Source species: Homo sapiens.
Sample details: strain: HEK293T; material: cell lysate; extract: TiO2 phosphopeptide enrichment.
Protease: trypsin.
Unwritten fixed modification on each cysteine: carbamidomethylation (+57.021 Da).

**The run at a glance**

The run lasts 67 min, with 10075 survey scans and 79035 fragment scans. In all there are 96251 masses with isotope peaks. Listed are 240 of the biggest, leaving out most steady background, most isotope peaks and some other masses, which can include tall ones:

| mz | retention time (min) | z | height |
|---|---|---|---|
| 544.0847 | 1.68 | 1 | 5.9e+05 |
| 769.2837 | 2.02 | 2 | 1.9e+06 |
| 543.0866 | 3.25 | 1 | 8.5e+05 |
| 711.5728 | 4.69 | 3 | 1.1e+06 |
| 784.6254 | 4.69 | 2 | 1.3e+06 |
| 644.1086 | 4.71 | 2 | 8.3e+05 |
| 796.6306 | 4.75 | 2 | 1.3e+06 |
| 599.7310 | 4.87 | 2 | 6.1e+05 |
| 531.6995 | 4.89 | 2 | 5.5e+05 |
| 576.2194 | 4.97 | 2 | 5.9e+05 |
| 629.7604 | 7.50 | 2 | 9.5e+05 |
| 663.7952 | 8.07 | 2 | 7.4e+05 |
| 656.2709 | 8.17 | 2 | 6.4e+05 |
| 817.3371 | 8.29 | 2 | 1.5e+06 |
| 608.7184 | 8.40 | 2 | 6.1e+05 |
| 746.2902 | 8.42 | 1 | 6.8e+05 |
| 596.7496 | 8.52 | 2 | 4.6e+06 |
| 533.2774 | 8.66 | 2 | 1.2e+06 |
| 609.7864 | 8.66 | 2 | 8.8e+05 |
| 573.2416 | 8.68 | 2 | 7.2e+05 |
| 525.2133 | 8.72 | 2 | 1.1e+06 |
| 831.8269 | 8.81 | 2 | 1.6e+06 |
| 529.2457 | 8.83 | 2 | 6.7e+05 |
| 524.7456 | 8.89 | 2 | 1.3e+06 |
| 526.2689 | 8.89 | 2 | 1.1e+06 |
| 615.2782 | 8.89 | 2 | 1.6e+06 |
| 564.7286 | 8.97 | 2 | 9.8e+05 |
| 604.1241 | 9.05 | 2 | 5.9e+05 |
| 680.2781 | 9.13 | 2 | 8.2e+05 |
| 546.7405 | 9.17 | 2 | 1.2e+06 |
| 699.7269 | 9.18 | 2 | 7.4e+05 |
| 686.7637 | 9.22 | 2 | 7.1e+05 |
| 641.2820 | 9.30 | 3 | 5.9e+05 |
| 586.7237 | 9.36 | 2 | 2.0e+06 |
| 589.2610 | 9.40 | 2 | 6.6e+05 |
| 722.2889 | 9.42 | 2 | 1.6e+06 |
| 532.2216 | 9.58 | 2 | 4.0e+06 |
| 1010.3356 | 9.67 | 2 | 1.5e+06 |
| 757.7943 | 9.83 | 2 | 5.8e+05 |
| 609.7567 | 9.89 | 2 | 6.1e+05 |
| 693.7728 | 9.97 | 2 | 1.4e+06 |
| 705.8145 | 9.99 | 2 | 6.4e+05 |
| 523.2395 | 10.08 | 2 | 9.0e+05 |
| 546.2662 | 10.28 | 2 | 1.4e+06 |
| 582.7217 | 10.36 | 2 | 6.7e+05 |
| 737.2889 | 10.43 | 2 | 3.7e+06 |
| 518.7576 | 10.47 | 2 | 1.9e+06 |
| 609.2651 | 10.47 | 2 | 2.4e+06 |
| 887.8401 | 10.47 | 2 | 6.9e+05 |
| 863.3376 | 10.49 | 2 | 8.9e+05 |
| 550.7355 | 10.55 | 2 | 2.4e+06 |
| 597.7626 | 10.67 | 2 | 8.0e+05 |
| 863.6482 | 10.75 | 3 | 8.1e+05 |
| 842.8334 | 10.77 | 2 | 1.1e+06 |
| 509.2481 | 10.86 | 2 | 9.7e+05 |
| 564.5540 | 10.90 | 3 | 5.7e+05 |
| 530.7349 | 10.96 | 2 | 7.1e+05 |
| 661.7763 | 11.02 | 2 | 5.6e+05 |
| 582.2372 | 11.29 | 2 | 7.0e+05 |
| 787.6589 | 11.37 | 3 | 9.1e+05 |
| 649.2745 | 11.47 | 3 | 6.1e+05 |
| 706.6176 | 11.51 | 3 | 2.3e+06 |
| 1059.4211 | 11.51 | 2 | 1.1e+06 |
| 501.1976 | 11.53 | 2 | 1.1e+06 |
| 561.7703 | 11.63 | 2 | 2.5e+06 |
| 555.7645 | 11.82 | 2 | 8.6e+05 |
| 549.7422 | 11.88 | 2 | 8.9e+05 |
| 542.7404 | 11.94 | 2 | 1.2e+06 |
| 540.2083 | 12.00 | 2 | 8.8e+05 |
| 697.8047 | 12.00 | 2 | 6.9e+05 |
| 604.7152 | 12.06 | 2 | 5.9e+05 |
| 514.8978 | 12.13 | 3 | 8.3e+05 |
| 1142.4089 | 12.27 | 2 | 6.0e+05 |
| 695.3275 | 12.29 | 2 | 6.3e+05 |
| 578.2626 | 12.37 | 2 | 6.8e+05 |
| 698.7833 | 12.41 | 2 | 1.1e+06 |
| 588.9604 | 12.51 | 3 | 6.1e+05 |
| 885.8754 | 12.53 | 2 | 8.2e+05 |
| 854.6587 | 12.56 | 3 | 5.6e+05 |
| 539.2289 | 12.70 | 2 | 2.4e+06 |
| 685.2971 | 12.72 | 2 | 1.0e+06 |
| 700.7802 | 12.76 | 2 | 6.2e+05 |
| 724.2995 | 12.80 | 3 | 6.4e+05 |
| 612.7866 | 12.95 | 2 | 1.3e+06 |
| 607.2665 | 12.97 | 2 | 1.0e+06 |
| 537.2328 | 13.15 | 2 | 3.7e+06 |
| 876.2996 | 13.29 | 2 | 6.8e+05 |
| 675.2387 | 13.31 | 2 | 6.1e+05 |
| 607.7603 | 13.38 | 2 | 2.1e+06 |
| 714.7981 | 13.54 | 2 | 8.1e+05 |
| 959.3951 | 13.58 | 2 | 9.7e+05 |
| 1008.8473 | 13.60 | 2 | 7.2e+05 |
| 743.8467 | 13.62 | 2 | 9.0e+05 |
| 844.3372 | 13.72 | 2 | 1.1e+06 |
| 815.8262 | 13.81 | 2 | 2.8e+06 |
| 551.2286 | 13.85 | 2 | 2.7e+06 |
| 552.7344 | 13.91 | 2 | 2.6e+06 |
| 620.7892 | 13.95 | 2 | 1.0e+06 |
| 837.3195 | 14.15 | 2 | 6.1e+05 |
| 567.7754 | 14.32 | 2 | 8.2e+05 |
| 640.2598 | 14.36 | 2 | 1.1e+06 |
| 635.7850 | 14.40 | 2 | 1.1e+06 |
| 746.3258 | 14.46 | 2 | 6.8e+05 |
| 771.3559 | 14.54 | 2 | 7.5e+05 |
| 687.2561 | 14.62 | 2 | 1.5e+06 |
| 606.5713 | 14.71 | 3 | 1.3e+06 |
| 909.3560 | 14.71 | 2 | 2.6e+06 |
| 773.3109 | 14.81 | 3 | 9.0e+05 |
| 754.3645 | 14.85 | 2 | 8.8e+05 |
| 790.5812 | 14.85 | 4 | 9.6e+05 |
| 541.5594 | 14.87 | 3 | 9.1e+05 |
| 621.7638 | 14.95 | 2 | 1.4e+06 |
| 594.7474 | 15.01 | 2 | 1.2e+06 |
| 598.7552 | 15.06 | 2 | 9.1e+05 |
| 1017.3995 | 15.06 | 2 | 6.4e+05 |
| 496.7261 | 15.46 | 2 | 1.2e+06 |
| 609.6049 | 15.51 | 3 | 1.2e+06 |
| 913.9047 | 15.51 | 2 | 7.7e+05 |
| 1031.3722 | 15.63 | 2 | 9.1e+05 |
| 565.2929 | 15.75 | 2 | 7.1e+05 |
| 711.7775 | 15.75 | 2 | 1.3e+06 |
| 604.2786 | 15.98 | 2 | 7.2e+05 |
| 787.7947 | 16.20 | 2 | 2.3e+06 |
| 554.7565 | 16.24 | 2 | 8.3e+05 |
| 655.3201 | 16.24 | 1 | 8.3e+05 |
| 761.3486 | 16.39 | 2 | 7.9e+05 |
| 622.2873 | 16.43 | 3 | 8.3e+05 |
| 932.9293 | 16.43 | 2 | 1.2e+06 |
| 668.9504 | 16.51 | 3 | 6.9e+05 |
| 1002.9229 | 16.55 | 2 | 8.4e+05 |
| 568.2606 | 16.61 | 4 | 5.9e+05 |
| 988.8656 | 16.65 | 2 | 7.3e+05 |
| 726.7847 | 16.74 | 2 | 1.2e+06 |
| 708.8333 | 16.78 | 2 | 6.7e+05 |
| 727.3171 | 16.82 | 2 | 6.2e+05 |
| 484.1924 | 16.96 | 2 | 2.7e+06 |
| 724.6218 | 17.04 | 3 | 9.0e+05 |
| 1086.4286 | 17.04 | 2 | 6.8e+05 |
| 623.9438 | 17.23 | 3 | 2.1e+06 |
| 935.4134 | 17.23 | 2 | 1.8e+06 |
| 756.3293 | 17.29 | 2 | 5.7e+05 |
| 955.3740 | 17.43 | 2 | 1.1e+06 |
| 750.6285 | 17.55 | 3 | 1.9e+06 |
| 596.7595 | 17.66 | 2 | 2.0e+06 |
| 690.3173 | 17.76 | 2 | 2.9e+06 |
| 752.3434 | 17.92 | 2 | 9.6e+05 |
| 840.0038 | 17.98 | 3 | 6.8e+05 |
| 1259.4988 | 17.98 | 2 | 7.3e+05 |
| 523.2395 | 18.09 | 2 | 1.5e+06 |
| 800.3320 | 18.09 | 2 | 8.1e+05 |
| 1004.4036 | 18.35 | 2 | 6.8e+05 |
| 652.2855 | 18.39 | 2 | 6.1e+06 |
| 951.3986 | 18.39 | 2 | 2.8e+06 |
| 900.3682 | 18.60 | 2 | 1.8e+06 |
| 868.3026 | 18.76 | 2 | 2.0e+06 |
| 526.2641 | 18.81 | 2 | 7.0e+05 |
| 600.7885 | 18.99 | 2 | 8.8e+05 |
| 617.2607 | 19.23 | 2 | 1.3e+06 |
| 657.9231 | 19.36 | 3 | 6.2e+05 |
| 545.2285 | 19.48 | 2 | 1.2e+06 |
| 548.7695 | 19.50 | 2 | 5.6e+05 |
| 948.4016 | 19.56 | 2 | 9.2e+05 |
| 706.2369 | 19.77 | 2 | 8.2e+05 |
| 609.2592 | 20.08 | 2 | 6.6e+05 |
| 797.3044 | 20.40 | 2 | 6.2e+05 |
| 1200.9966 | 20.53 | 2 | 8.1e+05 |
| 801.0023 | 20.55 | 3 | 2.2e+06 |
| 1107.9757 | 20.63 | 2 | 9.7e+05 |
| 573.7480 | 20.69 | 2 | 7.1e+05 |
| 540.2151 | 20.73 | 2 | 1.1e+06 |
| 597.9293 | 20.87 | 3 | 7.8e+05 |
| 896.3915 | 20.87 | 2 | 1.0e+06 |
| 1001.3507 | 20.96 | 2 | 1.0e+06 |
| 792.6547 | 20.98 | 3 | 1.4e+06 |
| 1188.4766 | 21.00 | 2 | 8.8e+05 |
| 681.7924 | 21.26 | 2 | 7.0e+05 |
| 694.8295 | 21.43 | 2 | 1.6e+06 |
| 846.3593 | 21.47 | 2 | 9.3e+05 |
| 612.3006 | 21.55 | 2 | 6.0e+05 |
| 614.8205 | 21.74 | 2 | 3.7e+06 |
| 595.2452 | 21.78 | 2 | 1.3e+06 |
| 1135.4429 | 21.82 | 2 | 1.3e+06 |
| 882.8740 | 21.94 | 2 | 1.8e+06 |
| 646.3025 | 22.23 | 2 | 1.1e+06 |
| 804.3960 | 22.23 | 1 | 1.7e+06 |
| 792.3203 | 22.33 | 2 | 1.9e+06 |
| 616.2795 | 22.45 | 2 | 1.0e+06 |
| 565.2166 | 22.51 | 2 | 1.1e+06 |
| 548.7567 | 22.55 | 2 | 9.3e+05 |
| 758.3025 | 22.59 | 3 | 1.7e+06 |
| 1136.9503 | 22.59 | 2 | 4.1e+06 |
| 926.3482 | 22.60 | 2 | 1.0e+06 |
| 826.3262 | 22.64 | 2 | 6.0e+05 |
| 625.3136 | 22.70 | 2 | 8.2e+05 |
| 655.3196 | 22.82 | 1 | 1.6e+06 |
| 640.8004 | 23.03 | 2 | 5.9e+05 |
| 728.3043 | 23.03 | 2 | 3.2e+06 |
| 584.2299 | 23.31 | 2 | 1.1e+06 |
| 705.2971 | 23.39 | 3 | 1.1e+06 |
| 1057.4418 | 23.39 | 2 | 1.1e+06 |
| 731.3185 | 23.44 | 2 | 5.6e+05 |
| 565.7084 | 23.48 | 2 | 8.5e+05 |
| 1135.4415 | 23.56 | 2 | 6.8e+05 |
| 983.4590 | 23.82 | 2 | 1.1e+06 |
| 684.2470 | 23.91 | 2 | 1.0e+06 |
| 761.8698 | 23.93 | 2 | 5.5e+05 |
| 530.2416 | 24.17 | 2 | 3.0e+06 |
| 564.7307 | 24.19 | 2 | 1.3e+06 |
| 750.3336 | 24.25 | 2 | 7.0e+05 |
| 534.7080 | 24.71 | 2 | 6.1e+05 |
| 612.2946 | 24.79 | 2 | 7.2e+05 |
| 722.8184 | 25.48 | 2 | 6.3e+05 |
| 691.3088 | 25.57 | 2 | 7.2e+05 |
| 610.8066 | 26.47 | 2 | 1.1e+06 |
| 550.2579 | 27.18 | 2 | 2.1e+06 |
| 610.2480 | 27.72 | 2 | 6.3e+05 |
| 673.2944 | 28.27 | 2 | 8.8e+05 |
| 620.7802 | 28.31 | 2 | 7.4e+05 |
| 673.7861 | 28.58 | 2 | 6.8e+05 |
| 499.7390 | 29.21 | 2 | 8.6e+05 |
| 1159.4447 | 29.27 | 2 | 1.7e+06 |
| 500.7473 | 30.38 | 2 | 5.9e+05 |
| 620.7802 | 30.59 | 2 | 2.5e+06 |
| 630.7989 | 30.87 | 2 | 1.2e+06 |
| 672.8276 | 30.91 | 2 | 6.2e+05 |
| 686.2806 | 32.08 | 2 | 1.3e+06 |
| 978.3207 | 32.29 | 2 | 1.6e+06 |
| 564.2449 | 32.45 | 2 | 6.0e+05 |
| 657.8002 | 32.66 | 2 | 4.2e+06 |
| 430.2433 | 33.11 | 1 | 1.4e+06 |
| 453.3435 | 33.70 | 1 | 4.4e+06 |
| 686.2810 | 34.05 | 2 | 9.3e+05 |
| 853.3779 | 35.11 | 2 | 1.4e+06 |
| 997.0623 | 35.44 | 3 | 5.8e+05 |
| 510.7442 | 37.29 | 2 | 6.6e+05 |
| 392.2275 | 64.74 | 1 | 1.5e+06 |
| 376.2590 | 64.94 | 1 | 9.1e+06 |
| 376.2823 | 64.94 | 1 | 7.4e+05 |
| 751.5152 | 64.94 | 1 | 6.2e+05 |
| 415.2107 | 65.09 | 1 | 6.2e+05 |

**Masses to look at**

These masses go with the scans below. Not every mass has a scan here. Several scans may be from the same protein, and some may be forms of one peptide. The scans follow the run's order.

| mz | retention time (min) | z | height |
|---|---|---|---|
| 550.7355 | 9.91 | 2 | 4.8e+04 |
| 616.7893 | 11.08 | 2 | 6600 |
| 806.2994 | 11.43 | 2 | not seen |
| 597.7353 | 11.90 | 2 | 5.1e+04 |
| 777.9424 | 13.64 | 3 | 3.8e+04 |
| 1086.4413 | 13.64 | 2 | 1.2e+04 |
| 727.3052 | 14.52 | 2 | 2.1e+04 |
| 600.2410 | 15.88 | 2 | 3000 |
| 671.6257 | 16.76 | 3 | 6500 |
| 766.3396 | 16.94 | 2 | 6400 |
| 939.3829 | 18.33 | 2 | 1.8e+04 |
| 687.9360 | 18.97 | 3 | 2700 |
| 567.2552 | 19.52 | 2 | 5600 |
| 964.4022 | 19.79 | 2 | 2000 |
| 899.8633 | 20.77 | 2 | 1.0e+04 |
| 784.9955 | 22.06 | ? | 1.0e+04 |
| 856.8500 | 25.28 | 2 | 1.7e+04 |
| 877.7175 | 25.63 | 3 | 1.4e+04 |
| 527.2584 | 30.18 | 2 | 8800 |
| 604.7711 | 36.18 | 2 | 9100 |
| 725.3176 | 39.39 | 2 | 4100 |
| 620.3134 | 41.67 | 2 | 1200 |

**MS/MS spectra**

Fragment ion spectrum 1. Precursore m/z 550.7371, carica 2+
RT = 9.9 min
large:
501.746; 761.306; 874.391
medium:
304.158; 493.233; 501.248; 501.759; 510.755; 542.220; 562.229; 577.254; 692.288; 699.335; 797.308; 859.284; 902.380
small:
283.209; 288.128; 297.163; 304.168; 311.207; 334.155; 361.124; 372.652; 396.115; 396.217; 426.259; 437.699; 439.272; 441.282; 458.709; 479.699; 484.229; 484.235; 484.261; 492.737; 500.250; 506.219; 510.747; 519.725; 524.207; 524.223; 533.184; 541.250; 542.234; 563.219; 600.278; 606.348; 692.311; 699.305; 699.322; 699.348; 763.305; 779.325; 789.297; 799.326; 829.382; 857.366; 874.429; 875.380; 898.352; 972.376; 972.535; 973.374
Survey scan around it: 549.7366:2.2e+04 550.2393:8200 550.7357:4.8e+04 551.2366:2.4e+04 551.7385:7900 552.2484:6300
Assignments:
* 304.158 = y2 +ER
* 506.219 = y4 +SD
* 577.254 = y5 +A
* 692.288 = y6 +D
* 859.284 = y7 +S[Phospho]
* 972.376 = y8 +L
* 524.207 = b4
* 797.308 = b7 +ASD
* 761.306 = y7-H3PO4
* 874.391 = y8-H3PO4
* 437.699 = y8-H3PO4^2+
* 311.207 = b3-H3PO4
* 699.335 = b7-H3PO4
* 501.746 = parent-H3PO4^2+
* 542.220 = parent-NH3^2+
* 396.115 = int(LS[Phospho]D)
Candidate: KLS[Phospho]DASDER
Assignment confidence: 0.99

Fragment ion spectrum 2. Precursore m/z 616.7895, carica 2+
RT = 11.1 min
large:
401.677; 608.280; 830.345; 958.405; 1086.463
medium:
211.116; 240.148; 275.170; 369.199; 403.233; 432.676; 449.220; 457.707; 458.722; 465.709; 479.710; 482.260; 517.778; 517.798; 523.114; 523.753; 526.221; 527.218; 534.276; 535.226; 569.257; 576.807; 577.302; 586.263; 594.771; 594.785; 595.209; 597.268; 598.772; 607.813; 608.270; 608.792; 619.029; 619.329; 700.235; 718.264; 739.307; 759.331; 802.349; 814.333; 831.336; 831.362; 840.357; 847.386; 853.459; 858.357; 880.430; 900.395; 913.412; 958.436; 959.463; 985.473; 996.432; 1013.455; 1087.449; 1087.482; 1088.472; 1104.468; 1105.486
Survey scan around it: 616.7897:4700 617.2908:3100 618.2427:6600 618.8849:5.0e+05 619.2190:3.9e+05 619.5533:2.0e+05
Assignments: no ion series assigned
Candidate: none found

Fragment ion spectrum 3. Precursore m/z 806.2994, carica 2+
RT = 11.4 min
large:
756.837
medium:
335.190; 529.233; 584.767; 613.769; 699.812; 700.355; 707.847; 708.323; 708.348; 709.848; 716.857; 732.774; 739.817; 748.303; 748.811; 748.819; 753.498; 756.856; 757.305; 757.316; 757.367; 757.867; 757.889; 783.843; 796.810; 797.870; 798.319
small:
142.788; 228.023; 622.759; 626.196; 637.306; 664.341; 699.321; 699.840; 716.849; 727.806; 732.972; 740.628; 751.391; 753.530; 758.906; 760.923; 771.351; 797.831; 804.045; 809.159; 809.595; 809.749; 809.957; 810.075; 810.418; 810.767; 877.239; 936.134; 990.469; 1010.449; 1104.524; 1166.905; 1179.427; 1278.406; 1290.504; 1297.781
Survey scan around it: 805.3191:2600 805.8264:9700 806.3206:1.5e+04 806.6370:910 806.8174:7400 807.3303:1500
Assignments:
* 335.190 = y3 +STK
* 664.341 = y6 +SEI
* 751.391 = y7 +S
* 1290.504 = y12-NH3
* 1179.427 = b11-H3PO4
* 757.316 = parent-H3PO4^2+
Candidate: HS[Phospho]SSSS[Phospho]QSSEISTK
Assignment confidence: 0.10
Alternatives: HS[Phospho]SSS[Phospho]SQSSEISTK [0.10]; HS[Phospho]SS[Phospho]SSQSSEISTK [0.05]
These differ only in where the modification sits.

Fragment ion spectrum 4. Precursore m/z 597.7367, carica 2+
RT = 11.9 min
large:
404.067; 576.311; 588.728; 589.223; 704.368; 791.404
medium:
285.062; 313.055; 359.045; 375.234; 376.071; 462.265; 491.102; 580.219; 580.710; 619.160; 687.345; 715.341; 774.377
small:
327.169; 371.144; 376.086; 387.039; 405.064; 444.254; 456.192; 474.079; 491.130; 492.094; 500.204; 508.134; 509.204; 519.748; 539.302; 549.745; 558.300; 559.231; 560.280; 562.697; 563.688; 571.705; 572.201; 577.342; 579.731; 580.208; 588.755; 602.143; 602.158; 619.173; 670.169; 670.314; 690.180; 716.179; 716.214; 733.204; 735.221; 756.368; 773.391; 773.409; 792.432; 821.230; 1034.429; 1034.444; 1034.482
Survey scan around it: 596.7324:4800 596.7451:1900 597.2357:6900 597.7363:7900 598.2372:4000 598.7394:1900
Assignments:
* 375.234 = y3 +SLR
* 462.265 = y4 +S
* 576.311 = y5 +N
* 704.368 = y6 +Q
* 791.404 = y7 +S
* 1034.429 = y8 +Y[Phospho]
* 404.067 = b2 +CY[Phospho]
* 491.102 = b3 +S
* 619.160 = b4 +Q
* 733.204 = b5 +N
* 444.254 = y4-H2O
* 558.300 = y5-H2O
* 687.345 = y6-NH3
* 773.391 = y7-H2O
* 774.377 = y7-NH3
* 509.204 = y8-NH3^2+
* 602.143 = b4-NH3
* 716.179 = b5-NH3
* 376.071 = a2
* 588.728 = parent-H2O^2+
* 589.223 = parent-NH3^2+
Candidate: CY[Phospho]SQNSSLR
Assignment confidence: 0.99

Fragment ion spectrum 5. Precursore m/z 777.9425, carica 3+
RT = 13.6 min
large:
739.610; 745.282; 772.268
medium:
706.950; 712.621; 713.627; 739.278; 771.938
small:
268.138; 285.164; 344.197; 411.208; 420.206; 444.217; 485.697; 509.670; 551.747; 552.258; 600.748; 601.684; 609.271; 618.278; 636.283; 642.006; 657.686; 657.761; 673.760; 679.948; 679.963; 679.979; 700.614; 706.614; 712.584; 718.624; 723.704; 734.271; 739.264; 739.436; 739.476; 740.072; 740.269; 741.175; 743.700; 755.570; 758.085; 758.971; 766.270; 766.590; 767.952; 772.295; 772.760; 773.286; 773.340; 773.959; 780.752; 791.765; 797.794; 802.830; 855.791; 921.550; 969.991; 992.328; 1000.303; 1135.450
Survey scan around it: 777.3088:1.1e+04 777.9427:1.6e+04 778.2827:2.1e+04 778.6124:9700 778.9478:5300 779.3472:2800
Assignments:
* 420.206 = y4
* 636.283 = y6 +ES
* 773.340 = y7 +H
* 285.164 = b2 +QR
* 739.278 = b6
* 723.704 = b11^2+
* 992.328 = b16^2+
* 618.278 = y6-H2O
* 268.138 = b2-NH3
* 411.208 = b4-H3PO4
* 745.282 = parent-H3PO4^3+
* 771.938 = parent-H2O^3+
* 772.268 = parent-NH3^3+
Candidate: QRGS[Phospho]ETDT[Phospho]DS[Phospho]EIHESASDK
Assignment confidence: 0.40
Alternatives: QRGS[Phospho]ET[Phospho]DT[Phospho]DSEIHESASDK [0.25]; QRGS[Phospho]ET[Phospho]DTDS[Phospho]EIHESASDK [0.10]
These differ only in where the modification sits.

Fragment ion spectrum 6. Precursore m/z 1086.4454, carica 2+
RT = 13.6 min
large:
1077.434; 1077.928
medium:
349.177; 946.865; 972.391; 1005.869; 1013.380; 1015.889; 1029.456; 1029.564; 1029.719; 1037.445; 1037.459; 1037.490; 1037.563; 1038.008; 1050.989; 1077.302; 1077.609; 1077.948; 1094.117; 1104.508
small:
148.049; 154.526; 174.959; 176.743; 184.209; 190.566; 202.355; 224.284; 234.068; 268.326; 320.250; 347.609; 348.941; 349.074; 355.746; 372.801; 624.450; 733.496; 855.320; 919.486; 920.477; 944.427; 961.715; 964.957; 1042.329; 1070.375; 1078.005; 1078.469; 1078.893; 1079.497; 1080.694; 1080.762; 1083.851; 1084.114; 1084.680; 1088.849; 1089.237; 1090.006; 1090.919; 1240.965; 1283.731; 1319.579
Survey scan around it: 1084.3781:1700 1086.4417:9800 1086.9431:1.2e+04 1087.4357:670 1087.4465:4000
Assignments:
* 349.177 = y3 +SDK
* 1077.434 = b10
* 1319.579 = b12 +EI
* 1013.380 = b18^2+
* 972.391 = b9-H2O
* 946.865 = b17-H2O^2+
* 1037.445 = parent-H3PO4^2+
* 1077.928 = parent-NH3^2+
Candidate: QRGSETDTDSEIHES[Phospho]ASDK
Assignment confidence: 0.25
Alternatives: QRGS[Phospho]ETDTDSEIHESASDK [0.15]; QRGSETDTDSEIHESAS[Phospho]DK [0.10]; QRGSET[Phospho]DTDSEIHESASDK [0.05]
These differ only in where the modification sits.

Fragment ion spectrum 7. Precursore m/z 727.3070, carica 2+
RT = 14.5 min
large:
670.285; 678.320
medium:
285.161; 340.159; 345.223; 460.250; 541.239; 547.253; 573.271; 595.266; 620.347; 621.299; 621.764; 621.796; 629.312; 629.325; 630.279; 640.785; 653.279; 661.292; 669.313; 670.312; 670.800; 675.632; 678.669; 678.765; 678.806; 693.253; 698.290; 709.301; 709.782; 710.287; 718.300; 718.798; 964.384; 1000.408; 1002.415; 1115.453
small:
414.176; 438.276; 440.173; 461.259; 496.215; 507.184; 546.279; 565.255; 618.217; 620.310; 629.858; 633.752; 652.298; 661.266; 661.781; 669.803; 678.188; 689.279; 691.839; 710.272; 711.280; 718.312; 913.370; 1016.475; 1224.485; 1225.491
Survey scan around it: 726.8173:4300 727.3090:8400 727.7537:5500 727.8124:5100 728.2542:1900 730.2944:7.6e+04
Assignments:
* 345.223 = y3 +GLR
* 460.250 = y4 +D
* 698.290 = y6 +S[Phospho]A
* 913.370 = y8 +SQ
* 1000.408 = y9 +S
* 621.764 = y11^2+ +QN
* 670.285 = y12^2+ +P
* 340.159 = b3 +NPQ
* 541.239 = b5 +NS
* 1016.475 = y10-H3PO4
* 1224.485 = y11-H2O
* 1225.491 = y11-NH3
* 621.299 = y12-H3PO4^2+
* 661.292 = y12-H2O^2+
* 661.781 = y12-NH3^2+
* 678.320 = parent-H3PO4^2+
* 718.300 = parent-H2O^2+
* 718.798 = parent-NH3^2+
* 621.796 = y12-H3PO4^2+ iso1
Candidate: NPQNSSQS[Phospho]ADGLR
Assignment confidence: 0.85
Alternatives: NPQNSS[Phospho]QSADGLR [0.15]
These differ only in where the modification sits.

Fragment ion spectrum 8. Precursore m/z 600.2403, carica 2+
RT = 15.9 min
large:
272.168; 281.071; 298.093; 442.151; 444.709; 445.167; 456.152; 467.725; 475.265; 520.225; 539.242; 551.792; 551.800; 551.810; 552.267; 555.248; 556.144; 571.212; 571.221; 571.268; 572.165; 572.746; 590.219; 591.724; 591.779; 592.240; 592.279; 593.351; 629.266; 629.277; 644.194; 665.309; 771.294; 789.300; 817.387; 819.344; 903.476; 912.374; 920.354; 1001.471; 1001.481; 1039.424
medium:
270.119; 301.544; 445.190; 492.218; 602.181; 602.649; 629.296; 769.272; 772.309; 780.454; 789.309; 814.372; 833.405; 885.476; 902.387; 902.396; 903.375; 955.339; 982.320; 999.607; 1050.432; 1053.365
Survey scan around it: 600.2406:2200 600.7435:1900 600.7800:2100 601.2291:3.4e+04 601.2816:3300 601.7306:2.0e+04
Assignments:
* 629.266 = y5
* 789.300 = y6 +C
* 902.387 = y7 +L
* 1039.424 = y8 +H
* 520.225 = y8^2+
* 298.093 = b2 +CH
* 571.212 = b4 +LC
* 456.152 = b6^2+ +PY[Phospho]
* 982.320 = b7 +A
* 1053.365 = b8 +A
* 591.724 = parent-NH3^2+
Candidate: CHLCPY[Phospho]AAK
Assignment confidence: 0.99

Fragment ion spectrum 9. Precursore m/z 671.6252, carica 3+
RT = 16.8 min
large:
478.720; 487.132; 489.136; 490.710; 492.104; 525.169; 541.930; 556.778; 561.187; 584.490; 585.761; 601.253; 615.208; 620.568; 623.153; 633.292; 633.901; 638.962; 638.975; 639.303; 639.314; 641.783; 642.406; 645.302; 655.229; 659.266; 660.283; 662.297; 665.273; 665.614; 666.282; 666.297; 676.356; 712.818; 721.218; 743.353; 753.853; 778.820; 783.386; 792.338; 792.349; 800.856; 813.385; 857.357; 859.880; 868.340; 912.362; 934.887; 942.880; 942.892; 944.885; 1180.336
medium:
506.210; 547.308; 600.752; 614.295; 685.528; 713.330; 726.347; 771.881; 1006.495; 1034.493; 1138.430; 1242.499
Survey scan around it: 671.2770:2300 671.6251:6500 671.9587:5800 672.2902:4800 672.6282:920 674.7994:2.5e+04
Assignments:
* 547.308 = y5
* 676.356 = y6 +E
* 600.752 = y10^2+
* 792.338 = y14^2+
* 942.880 = y17^2+ +GDE
* 726.347 = b7
* 813.385 = b8 +S
* 868.340 = b16-H2O^2+
* 638.962 = parent-H3PO4^3+
* 665.614 = parent-H2O^3+
* 601.253 = y10^2+ iso1
Candidate: KGDEPQASGY[Phospho]HSEGETLK
Assignment confidence: 0.50
Alternatives: KGDEPQASGYHS[Phospho]EGETLK [0.35]
These differ only in where the modification sits.

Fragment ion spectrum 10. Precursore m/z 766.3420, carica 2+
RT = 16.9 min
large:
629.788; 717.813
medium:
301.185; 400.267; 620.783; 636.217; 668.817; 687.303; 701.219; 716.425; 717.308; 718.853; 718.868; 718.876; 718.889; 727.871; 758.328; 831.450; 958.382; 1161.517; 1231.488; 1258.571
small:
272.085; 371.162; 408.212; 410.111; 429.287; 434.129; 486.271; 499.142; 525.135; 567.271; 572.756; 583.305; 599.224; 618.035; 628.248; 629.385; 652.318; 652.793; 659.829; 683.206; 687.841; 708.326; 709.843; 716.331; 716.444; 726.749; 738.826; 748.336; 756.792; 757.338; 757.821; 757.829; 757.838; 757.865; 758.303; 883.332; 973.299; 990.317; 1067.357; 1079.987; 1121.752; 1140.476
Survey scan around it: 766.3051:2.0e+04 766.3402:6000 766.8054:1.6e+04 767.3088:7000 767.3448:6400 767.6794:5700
Assignments:
* 301.185 = y3 +PGK
* 429.287 = y4 +K
* 716.425 = y7 +SSL
* 831.450 = y8 +D
* 1161.517 = y10 +SY[Phospho]
* 1258.571 = y11 +P
* 629.788 = y11^2+
* 687.303 = y12^2+ +D
* 371.162 = b4
* 701.219 = b6 +SY[Phospho]
* 990.317 = b9 +DSS
* 1231.488 = b11 +LK
* 572.756 = y10-NH3^2+
* 620.783 = y11-H2O^2+
* 683.206 = b6-H2O
* 757.338 = parent-H2O^2+
* 757.821 = parent-NH3^2+
* 757.838 = parent-H2O^2+ iso1
Candidate: GTDPSY[Phospho]DSSLKPGK
Assignment confidence: 0.99

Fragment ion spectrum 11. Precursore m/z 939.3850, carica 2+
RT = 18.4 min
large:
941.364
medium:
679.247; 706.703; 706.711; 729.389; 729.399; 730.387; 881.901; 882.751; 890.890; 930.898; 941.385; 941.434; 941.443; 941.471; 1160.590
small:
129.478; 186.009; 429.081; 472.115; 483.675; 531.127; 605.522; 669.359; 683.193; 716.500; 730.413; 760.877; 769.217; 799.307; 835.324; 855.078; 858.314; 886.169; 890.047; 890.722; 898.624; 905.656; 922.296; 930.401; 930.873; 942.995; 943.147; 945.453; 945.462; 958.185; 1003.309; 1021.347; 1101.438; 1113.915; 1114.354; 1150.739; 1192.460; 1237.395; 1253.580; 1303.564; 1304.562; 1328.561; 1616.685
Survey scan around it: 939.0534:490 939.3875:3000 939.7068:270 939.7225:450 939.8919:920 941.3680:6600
Assignments:
* 729.389 = y6
* 945.462 = y8 +SE
* 1616.685 = y14
* 429.081 = b3 +CTS[Phospho]
* 835.324 = b8-H3PO4
* 1003.309 = b9-NH3
* 930.873 = parent-NH3^2+
Candidate: CTS[Phospho]TTSSQSEPSEQLR
Assignment confidence: 0.25
Alternatives: CTSTTSS[Phospho]QSEPSEQLR [0.20]; CTSTTS[Phospho]SQSEPSEQLR [0.15]; CTSTT[Phospho]SSQSEPSEQLR [0.15]
These differ only in where the modification sits.

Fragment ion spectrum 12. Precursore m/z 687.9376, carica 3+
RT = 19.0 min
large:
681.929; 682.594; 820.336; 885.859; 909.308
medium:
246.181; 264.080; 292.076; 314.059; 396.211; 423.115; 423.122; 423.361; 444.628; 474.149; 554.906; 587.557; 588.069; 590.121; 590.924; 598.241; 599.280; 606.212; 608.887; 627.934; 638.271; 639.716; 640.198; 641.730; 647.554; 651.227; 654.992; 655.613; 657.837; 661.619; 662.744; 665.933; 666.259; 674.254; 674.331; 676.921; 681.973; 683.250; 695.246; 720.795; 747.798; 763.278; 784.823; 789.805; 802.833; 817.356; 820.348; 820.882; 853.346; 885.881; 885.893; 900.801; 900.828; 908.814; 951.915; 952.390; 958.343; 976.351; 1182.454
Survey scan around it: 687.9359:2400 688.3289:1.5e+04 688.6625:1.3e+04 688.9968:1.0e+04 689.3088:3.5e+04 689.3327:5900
Assignments:
* 246.181 = y2 +VK
* 695.246 = b6
* 681.929 = parent-H2O^3+
Candidate: FANSCDSVY[Phospho]SACTDGTVK
Assignment confidence: 0.20
Alternatives: FANSCDSVYS[Phospho]ACTDGTVK [0.20]; FANSCDSVYSACT[Phospho]DGTVK [0.10]
These differ only in where the modification sits.

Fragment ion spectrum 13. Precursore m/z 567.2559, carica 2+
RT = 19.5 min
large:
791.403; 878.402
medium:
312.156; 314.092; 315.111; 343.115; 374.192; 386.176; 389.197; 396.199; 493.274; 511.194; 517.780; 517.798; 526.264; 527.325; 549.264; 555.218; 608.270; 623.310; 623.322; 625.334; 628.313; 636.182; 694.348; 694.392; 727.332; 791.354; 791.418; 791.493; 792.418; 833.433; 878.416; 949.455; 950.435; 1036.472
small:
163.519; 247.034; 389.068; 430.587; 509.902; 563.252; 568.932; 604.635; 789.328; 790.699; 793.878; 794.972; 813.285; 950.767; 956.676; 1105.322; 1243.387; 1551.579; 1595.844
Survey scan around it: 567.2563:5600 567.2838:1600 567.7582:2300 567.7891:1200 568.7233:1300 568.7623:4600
Assignments:
* 526.264 = y4
* 623.310 = y5 +P
* 312.156 = y5^2+
* 694.348 = y6 +A
* 791.403 = y7 +P
* 396.199 = y7^2+
* 511.194 = b4
* 315.111 = a2
Candidate: VY[Phospho]PAPSYTR
Assignment confidence: 0.99

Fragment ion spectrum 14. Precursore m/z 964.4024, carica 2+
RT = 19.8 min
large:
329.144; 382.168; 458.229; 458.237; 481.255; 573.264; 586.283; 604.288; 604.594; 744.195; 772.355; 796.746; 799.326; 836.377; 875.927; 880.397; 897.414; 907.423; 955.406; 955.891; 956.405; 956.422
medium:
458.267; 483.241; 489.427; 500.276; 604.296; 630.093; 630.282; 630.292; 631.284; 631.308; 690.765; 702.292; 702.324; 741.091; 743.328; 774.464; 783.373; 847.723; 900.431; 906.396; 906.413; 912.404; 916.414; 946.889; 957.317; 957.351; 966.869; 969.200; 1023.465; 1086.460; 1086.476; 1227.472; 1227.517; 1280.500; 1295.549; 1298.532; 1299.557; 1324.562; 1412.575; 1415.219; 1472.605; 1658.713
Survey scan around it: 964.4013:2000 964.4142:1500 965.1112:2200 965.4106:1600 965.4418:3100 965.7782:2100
Assignments:
* 458.237 = y4
* 573.264 = y5 +D
* 630.282 = y6 +G
* 772.355 = y8 +AA
* 900.431 = y9 +Q
* 1086.476 = y11 +GE
* 799.326 = y16^2+
* 604.296 = b7
* 1227.472 = b13
* 1298.532 = b14 +A
* 836.377 = y18-H3PO4^2+
* 586.283 = b7-H2O
* 1280.500 = b14-H2O
* 955.406 = parent-H2O^2+
* 955.891 = parent-NH3^2+
* 329.144 = int(EQA)
Candidate: ASATSVSS[Phospho]AGEQAAGDPEGR
Assignment confidence: 0.45
Alternatives: ASATSVS[Phospho]SAGEQAAGDPEGR [0.30]; ASATS[Phospho]VSSAGEQAAGDPEGR [0.20]; ASAT[Phospho]SVSSAGEQAAGDPEGR [0.05]
These differ only in where the modification sits.

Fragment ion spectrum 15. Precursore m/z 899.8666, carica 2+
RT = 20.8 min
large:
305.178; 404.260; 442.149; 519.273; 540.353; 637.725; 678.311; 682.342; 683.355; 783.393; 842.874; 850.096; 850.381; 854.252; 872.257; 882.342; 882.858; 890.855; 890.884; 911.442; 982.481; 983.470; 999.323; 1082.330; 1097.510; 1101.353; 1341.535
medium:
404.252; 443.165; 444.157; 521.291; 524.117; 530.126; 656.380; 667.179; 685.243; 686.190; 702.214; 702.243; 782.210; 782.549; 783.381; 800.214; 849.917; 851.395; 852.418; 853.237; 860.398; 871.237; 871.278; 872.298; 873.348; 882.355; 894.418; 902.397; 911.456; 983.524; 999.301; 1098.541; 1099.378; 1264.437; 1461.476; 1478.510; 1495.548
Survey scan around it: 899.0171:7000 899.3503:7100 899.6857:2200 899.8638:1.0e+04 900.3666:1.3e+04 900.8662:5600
Assignments:
* 305.178 = y3 +ASK
* 404.252 = y4 +V
* 519.273 = y5 +D
* 682.342 = y6 +Y
* 783.393 = y7 +T
* 911.442 = y8 +Q
* 982.481 = y9 +A
* 1097.510 = y10 +D
* 702.214 = b6
* 894.418 = y8-NH3
* 442.149 = b5-NH3
* 800.214 = b7-NH3
* 871.237 = b8-NH3
* 999.301 = b9-NH3
* 1099.378 = b10-H2O
* 890.855 = parent-H2O^2+
Candidate: QGSDAY[Phospho]DAQTYDVASK
Assignment confidence: 0.90
Alternatives: QGS[Phospho]DAYDAQTYDVASK [0.10]
These differ only in where the modification sits.

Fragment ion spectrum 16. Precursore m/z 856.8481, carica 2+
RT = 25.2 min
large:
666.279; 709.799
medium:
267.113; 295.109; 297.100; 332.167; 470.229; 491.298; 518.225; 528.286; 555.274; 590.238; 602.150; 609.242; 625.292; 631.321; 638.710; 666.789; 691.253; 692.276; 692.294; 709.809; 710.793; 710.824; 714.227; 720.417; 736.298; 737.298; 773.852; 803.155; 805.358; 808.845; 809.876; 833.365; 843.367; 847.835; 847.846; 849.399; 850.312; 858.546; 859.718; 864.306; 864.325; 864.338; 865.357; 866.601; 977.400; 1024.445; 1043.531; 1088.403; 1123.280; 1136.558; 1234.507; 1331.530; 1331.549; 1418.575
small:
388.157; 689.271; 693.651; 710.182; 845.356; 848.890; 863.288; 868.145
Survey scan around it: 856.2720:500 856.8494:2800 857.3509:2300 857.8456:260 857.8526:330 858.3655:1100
Assignments:
* 864.306 = y7
* 977.400 = y8 +I
* 1234.507 = y10 +EQ
* 1331.549 = y11 +P
* 666.279 = y11^2+
* 1418.575 = y12 +S
* 709.799 = y12^2+
* 295.109 = b2 +YM
* 736.298 = b6
* 609.242 = y10-NH3^2+
* 590.238 = b5-H2O
* 267.113 = a2
* 847.846 = parent-H2O^2+
* 555.274 = int(PEQIS)
Candidate: YMSPEQISSQDY[Phospho]GK
Assignment confidence: 0.85

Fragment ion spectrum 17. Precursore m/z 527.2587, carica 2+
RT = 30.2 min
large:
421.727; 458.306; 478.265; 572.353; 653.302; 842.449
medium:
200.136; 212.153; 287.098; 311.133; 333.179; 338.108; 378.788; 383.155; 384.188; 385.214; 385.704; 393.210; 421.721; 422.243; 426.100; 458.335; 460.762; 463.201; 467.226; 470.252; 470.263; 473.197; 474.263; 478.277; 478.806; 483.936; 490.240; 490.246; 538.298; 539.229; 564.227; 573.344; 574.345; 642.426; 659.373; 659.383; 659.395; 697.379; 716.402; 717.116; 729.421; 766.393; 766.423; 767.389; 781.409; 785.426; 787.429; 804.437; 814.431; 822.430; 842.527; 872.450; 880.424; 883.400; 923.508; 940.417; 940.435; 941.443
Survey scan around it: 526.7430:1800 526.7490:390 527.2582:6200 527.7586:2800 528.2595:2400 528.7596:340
Assignments:
* 458.306 = y4
* 572.353 = y5 +N
* 659.383 = y6 +S
* 716.402 = y7 +G
* 883.400 = y8 +S[Phospho]
* 940.417 = y9 +G
* 338.108 = b3 +LGS[Phospho]
* 785.426 = y8-H3PO4
* 393.210 = y8-H3PO4^2+
* 842.449 = y9-H3PO4
* 421.727 = y9-H3PO4^2+
* 384.188 = b5-H3PO4
* 781.409 = b9-H3PO4
* 478.265 = parent-H3PO4^2+
* 426.100 = int(S[Phospho]GSN)
Candidate: LGS[Phospho]GSNGLLR
Assignment confidence: 0.99

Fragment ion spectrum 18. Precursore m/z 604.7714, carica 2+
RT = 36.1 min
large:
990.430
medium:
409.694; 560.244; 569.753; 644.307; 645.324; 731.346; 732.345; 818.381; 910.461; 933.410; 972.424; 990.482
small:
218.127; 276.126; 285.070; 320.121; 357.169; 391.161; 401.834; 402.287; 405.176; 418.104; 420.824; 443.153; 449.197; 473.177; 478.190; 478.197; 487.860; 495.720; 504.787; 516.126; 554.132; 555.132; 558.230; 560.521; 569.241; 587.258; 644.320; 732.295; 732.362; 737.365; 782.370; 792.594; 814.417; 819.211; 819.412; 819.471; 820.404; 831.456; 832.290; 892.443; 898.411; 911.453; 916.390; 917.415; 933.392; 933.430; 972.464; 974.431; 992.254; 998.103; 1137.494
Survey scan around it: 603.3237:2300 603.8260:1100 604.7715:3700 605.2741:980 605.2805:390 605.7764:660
Assignments:
* 644.320 = y4
* 731.346 = y5 +S
* 818.381 = y6 +S
* 409.694 = y6^2+
* 933.410 = y7 +D
* 990.430 = y8 +G
* 495.720 = y8^2+
* 1137.494 = y9 +F
* 391.161 = b4
* 478.190 = b5 +S
* 357.169 = y5-H2O^2+
* 916.390 = y7-NH3
* 972.424 = y8-H2O
* 560.244 = y9-H2O^2+
* 418.104 = int(SSY[Phospho])
Candidate: AFGDSSY[Phospho]LLR
Assignment confidence: 0.99

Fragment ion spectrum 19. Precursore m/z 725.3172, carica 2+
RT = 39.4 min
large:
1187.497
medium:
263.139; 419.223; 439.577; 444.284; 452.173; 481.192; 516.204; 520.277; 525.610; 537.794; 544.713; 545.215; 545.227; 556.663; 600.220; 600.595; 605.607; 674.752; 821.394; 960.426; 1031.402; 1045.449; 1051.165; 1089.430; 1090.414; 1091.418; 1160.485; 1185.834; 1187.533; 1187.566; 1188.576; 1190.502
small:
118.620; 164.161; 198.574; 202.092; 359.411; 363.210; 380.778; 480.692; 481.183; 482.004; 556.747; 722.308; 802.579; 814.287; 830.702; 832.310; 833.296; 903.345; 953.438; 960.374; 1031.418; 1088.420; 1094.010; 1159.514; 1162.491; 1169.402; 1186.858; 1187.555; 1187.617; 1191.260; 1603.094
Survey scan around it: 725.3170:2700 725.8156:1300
Assignments:
* 263.139 = y2 +PF
* 419.223 = y4 +GV
* 600.220 = b4
* 832.310 = b6 +TM
* 903.345 = b7 +A
* 452.173 = b7^2+
* 960.374 = b8 +G
* 480.692 = b8^2+
* 1031.402 = b9 +A
* 516.204 = b9^2+
* 1088.420 = b10 +G
* 544.713 = b10^2+
* 1187.497 = b11 +V
* 814.287 = b6-H2O
Candidate: RAY[Phospho]ETMAGAGVPF
Assignment confidence: 0.99

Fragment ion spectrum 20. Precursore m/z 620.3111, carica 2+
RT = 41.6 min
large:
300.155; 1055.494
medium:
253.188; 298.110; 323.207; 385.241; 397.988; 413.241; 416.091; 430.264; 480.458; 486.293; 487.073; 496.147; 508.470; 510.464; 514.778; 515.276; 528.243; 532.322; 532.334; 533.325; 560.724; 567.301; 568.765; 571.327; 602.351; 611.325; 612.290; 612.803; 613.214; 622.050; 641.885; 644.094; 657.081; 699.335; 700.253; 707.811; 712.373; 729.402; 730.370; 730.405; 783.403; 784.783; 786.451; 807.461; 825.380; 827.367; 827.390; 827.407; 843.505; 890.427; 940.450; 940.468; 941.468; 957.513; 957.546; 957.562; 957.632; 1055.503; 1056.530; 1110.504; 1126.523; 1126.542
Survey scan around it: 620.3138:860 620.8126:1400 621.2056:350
Assignments:
* 532.322 = y4
* 699.335 = y5 +S[Phospho]
* 827.390 = y6 +Q
* 940.468 = y7 +L
* 1055.494 = y8 +D
* 528.243 = y8^2+
* 1126.523 = y9 +A
* 300.155 = b3 +IAD
* 413.241 = b4 +L
* 729.402 = y6-H3PO4
* 957.513 = y8-H3PO4
* 514.778 = y9-H3PO4^2+
* 571.327 = parent-H3PO4^2+
* 515.276 = y9-H3PO4^2+ iso1
* 941.468 = y7 iso1
Candidate: IADLQS[Phospho]PLFR
Assignment confidence: 0.99

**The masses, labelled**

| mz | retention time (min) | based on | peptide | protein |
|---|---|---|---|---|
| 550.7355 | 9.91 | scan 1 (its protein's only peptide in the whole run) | KLS[Phospho]DASDER | FAM91A1 (rests on one peptide) |
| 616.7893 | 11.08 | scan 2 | unknown | - |
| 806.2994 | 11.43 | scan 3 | HS[Phospho]SSSS[Phospho]QSSEISTK (only a guess) | ITGB1BP1, if the peptide is right |
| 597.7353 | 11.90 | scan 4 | CY[Phospho]SQNSSLR | ZNF768 |
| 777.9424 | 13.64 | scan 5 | QRGS[Phospho]ETDT[Phospho]DS[Phospho]EIHESASDK (only a guess) | PRRC2C, if the peptide is right |
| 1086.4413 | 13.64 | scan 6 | QRGSETDTDSEIHES[Phospho]ASDK (only a guess) | PRRC2C, if the peptide is right |
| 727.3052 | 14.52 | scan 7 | NPQNSSQS[Phospho]ADGLR (site uncertain) | U2AF1 |
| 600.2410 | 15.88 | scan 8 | CHLCPY[Phospho]AAK | ZNF827 |
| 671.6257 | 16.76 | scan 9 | KGDEPQASGY[Phospho]HSEGETLK (site uncertain) | USP54 |
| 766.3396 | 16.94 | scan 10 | GTDPSY[Phospho]DSSLKPGK | RC3H1 |
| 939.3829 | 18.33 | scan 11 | CTS[Phospho]TTSSQSEPSEQLR (only a guess) | RAD54L2, if the peptide is right |
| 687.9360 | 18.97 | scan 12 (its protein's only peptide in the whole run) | FANSCDSVY[Phospho]SACTDGTVK (only a guess) | WDR89, if the peptide is right (rests on one peptide) |
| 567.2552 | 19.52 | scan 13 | VY[Phospho]PAPSYTR | RC3H1 |
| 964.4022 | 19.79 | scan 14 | ASATSVSS[Phospho]AGEQAAGDPEGR (site uncertain) | PANK2 |
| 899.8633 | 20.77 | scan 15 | QGSDAY[Phospho]DAQTYDVASK (site uncertain) | MDN1 |
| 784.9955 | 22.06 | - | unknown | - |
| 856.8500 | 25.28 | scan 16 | YMSPEQISSQDY[Phospho]GK | EIF2AK2 |
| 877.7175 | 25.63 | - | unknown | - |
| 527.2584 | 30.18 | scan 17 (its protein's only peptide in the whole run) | LGS[Phospho]GSNGLLR | SENP2 (rests on one peptide) |
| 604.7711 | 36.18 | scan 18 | AFGDSSY[Phospho]LLR | ZNF768 |
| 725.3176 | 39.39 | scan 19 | RAY[Phospho]ETMAGAGVPF | MTA2 |
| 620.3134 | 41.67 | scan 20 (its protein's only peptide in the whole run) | IADLQS[Phospho]PLFR | SACS (rests on one peptide) |

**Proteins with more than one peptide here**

- Scans 4 and 18: 2 peptides of Zinc finger protein 768 (ZNF768, Q9H5H4). These scans cover residues 353-362 and 381-389 of its 540 residues.
- Scans 10 and 13: 2 peptides of Roquin-1 (RC3H1, Q5TC82). These scans cover residues 511-524 and 675-683 of its 1133 residues.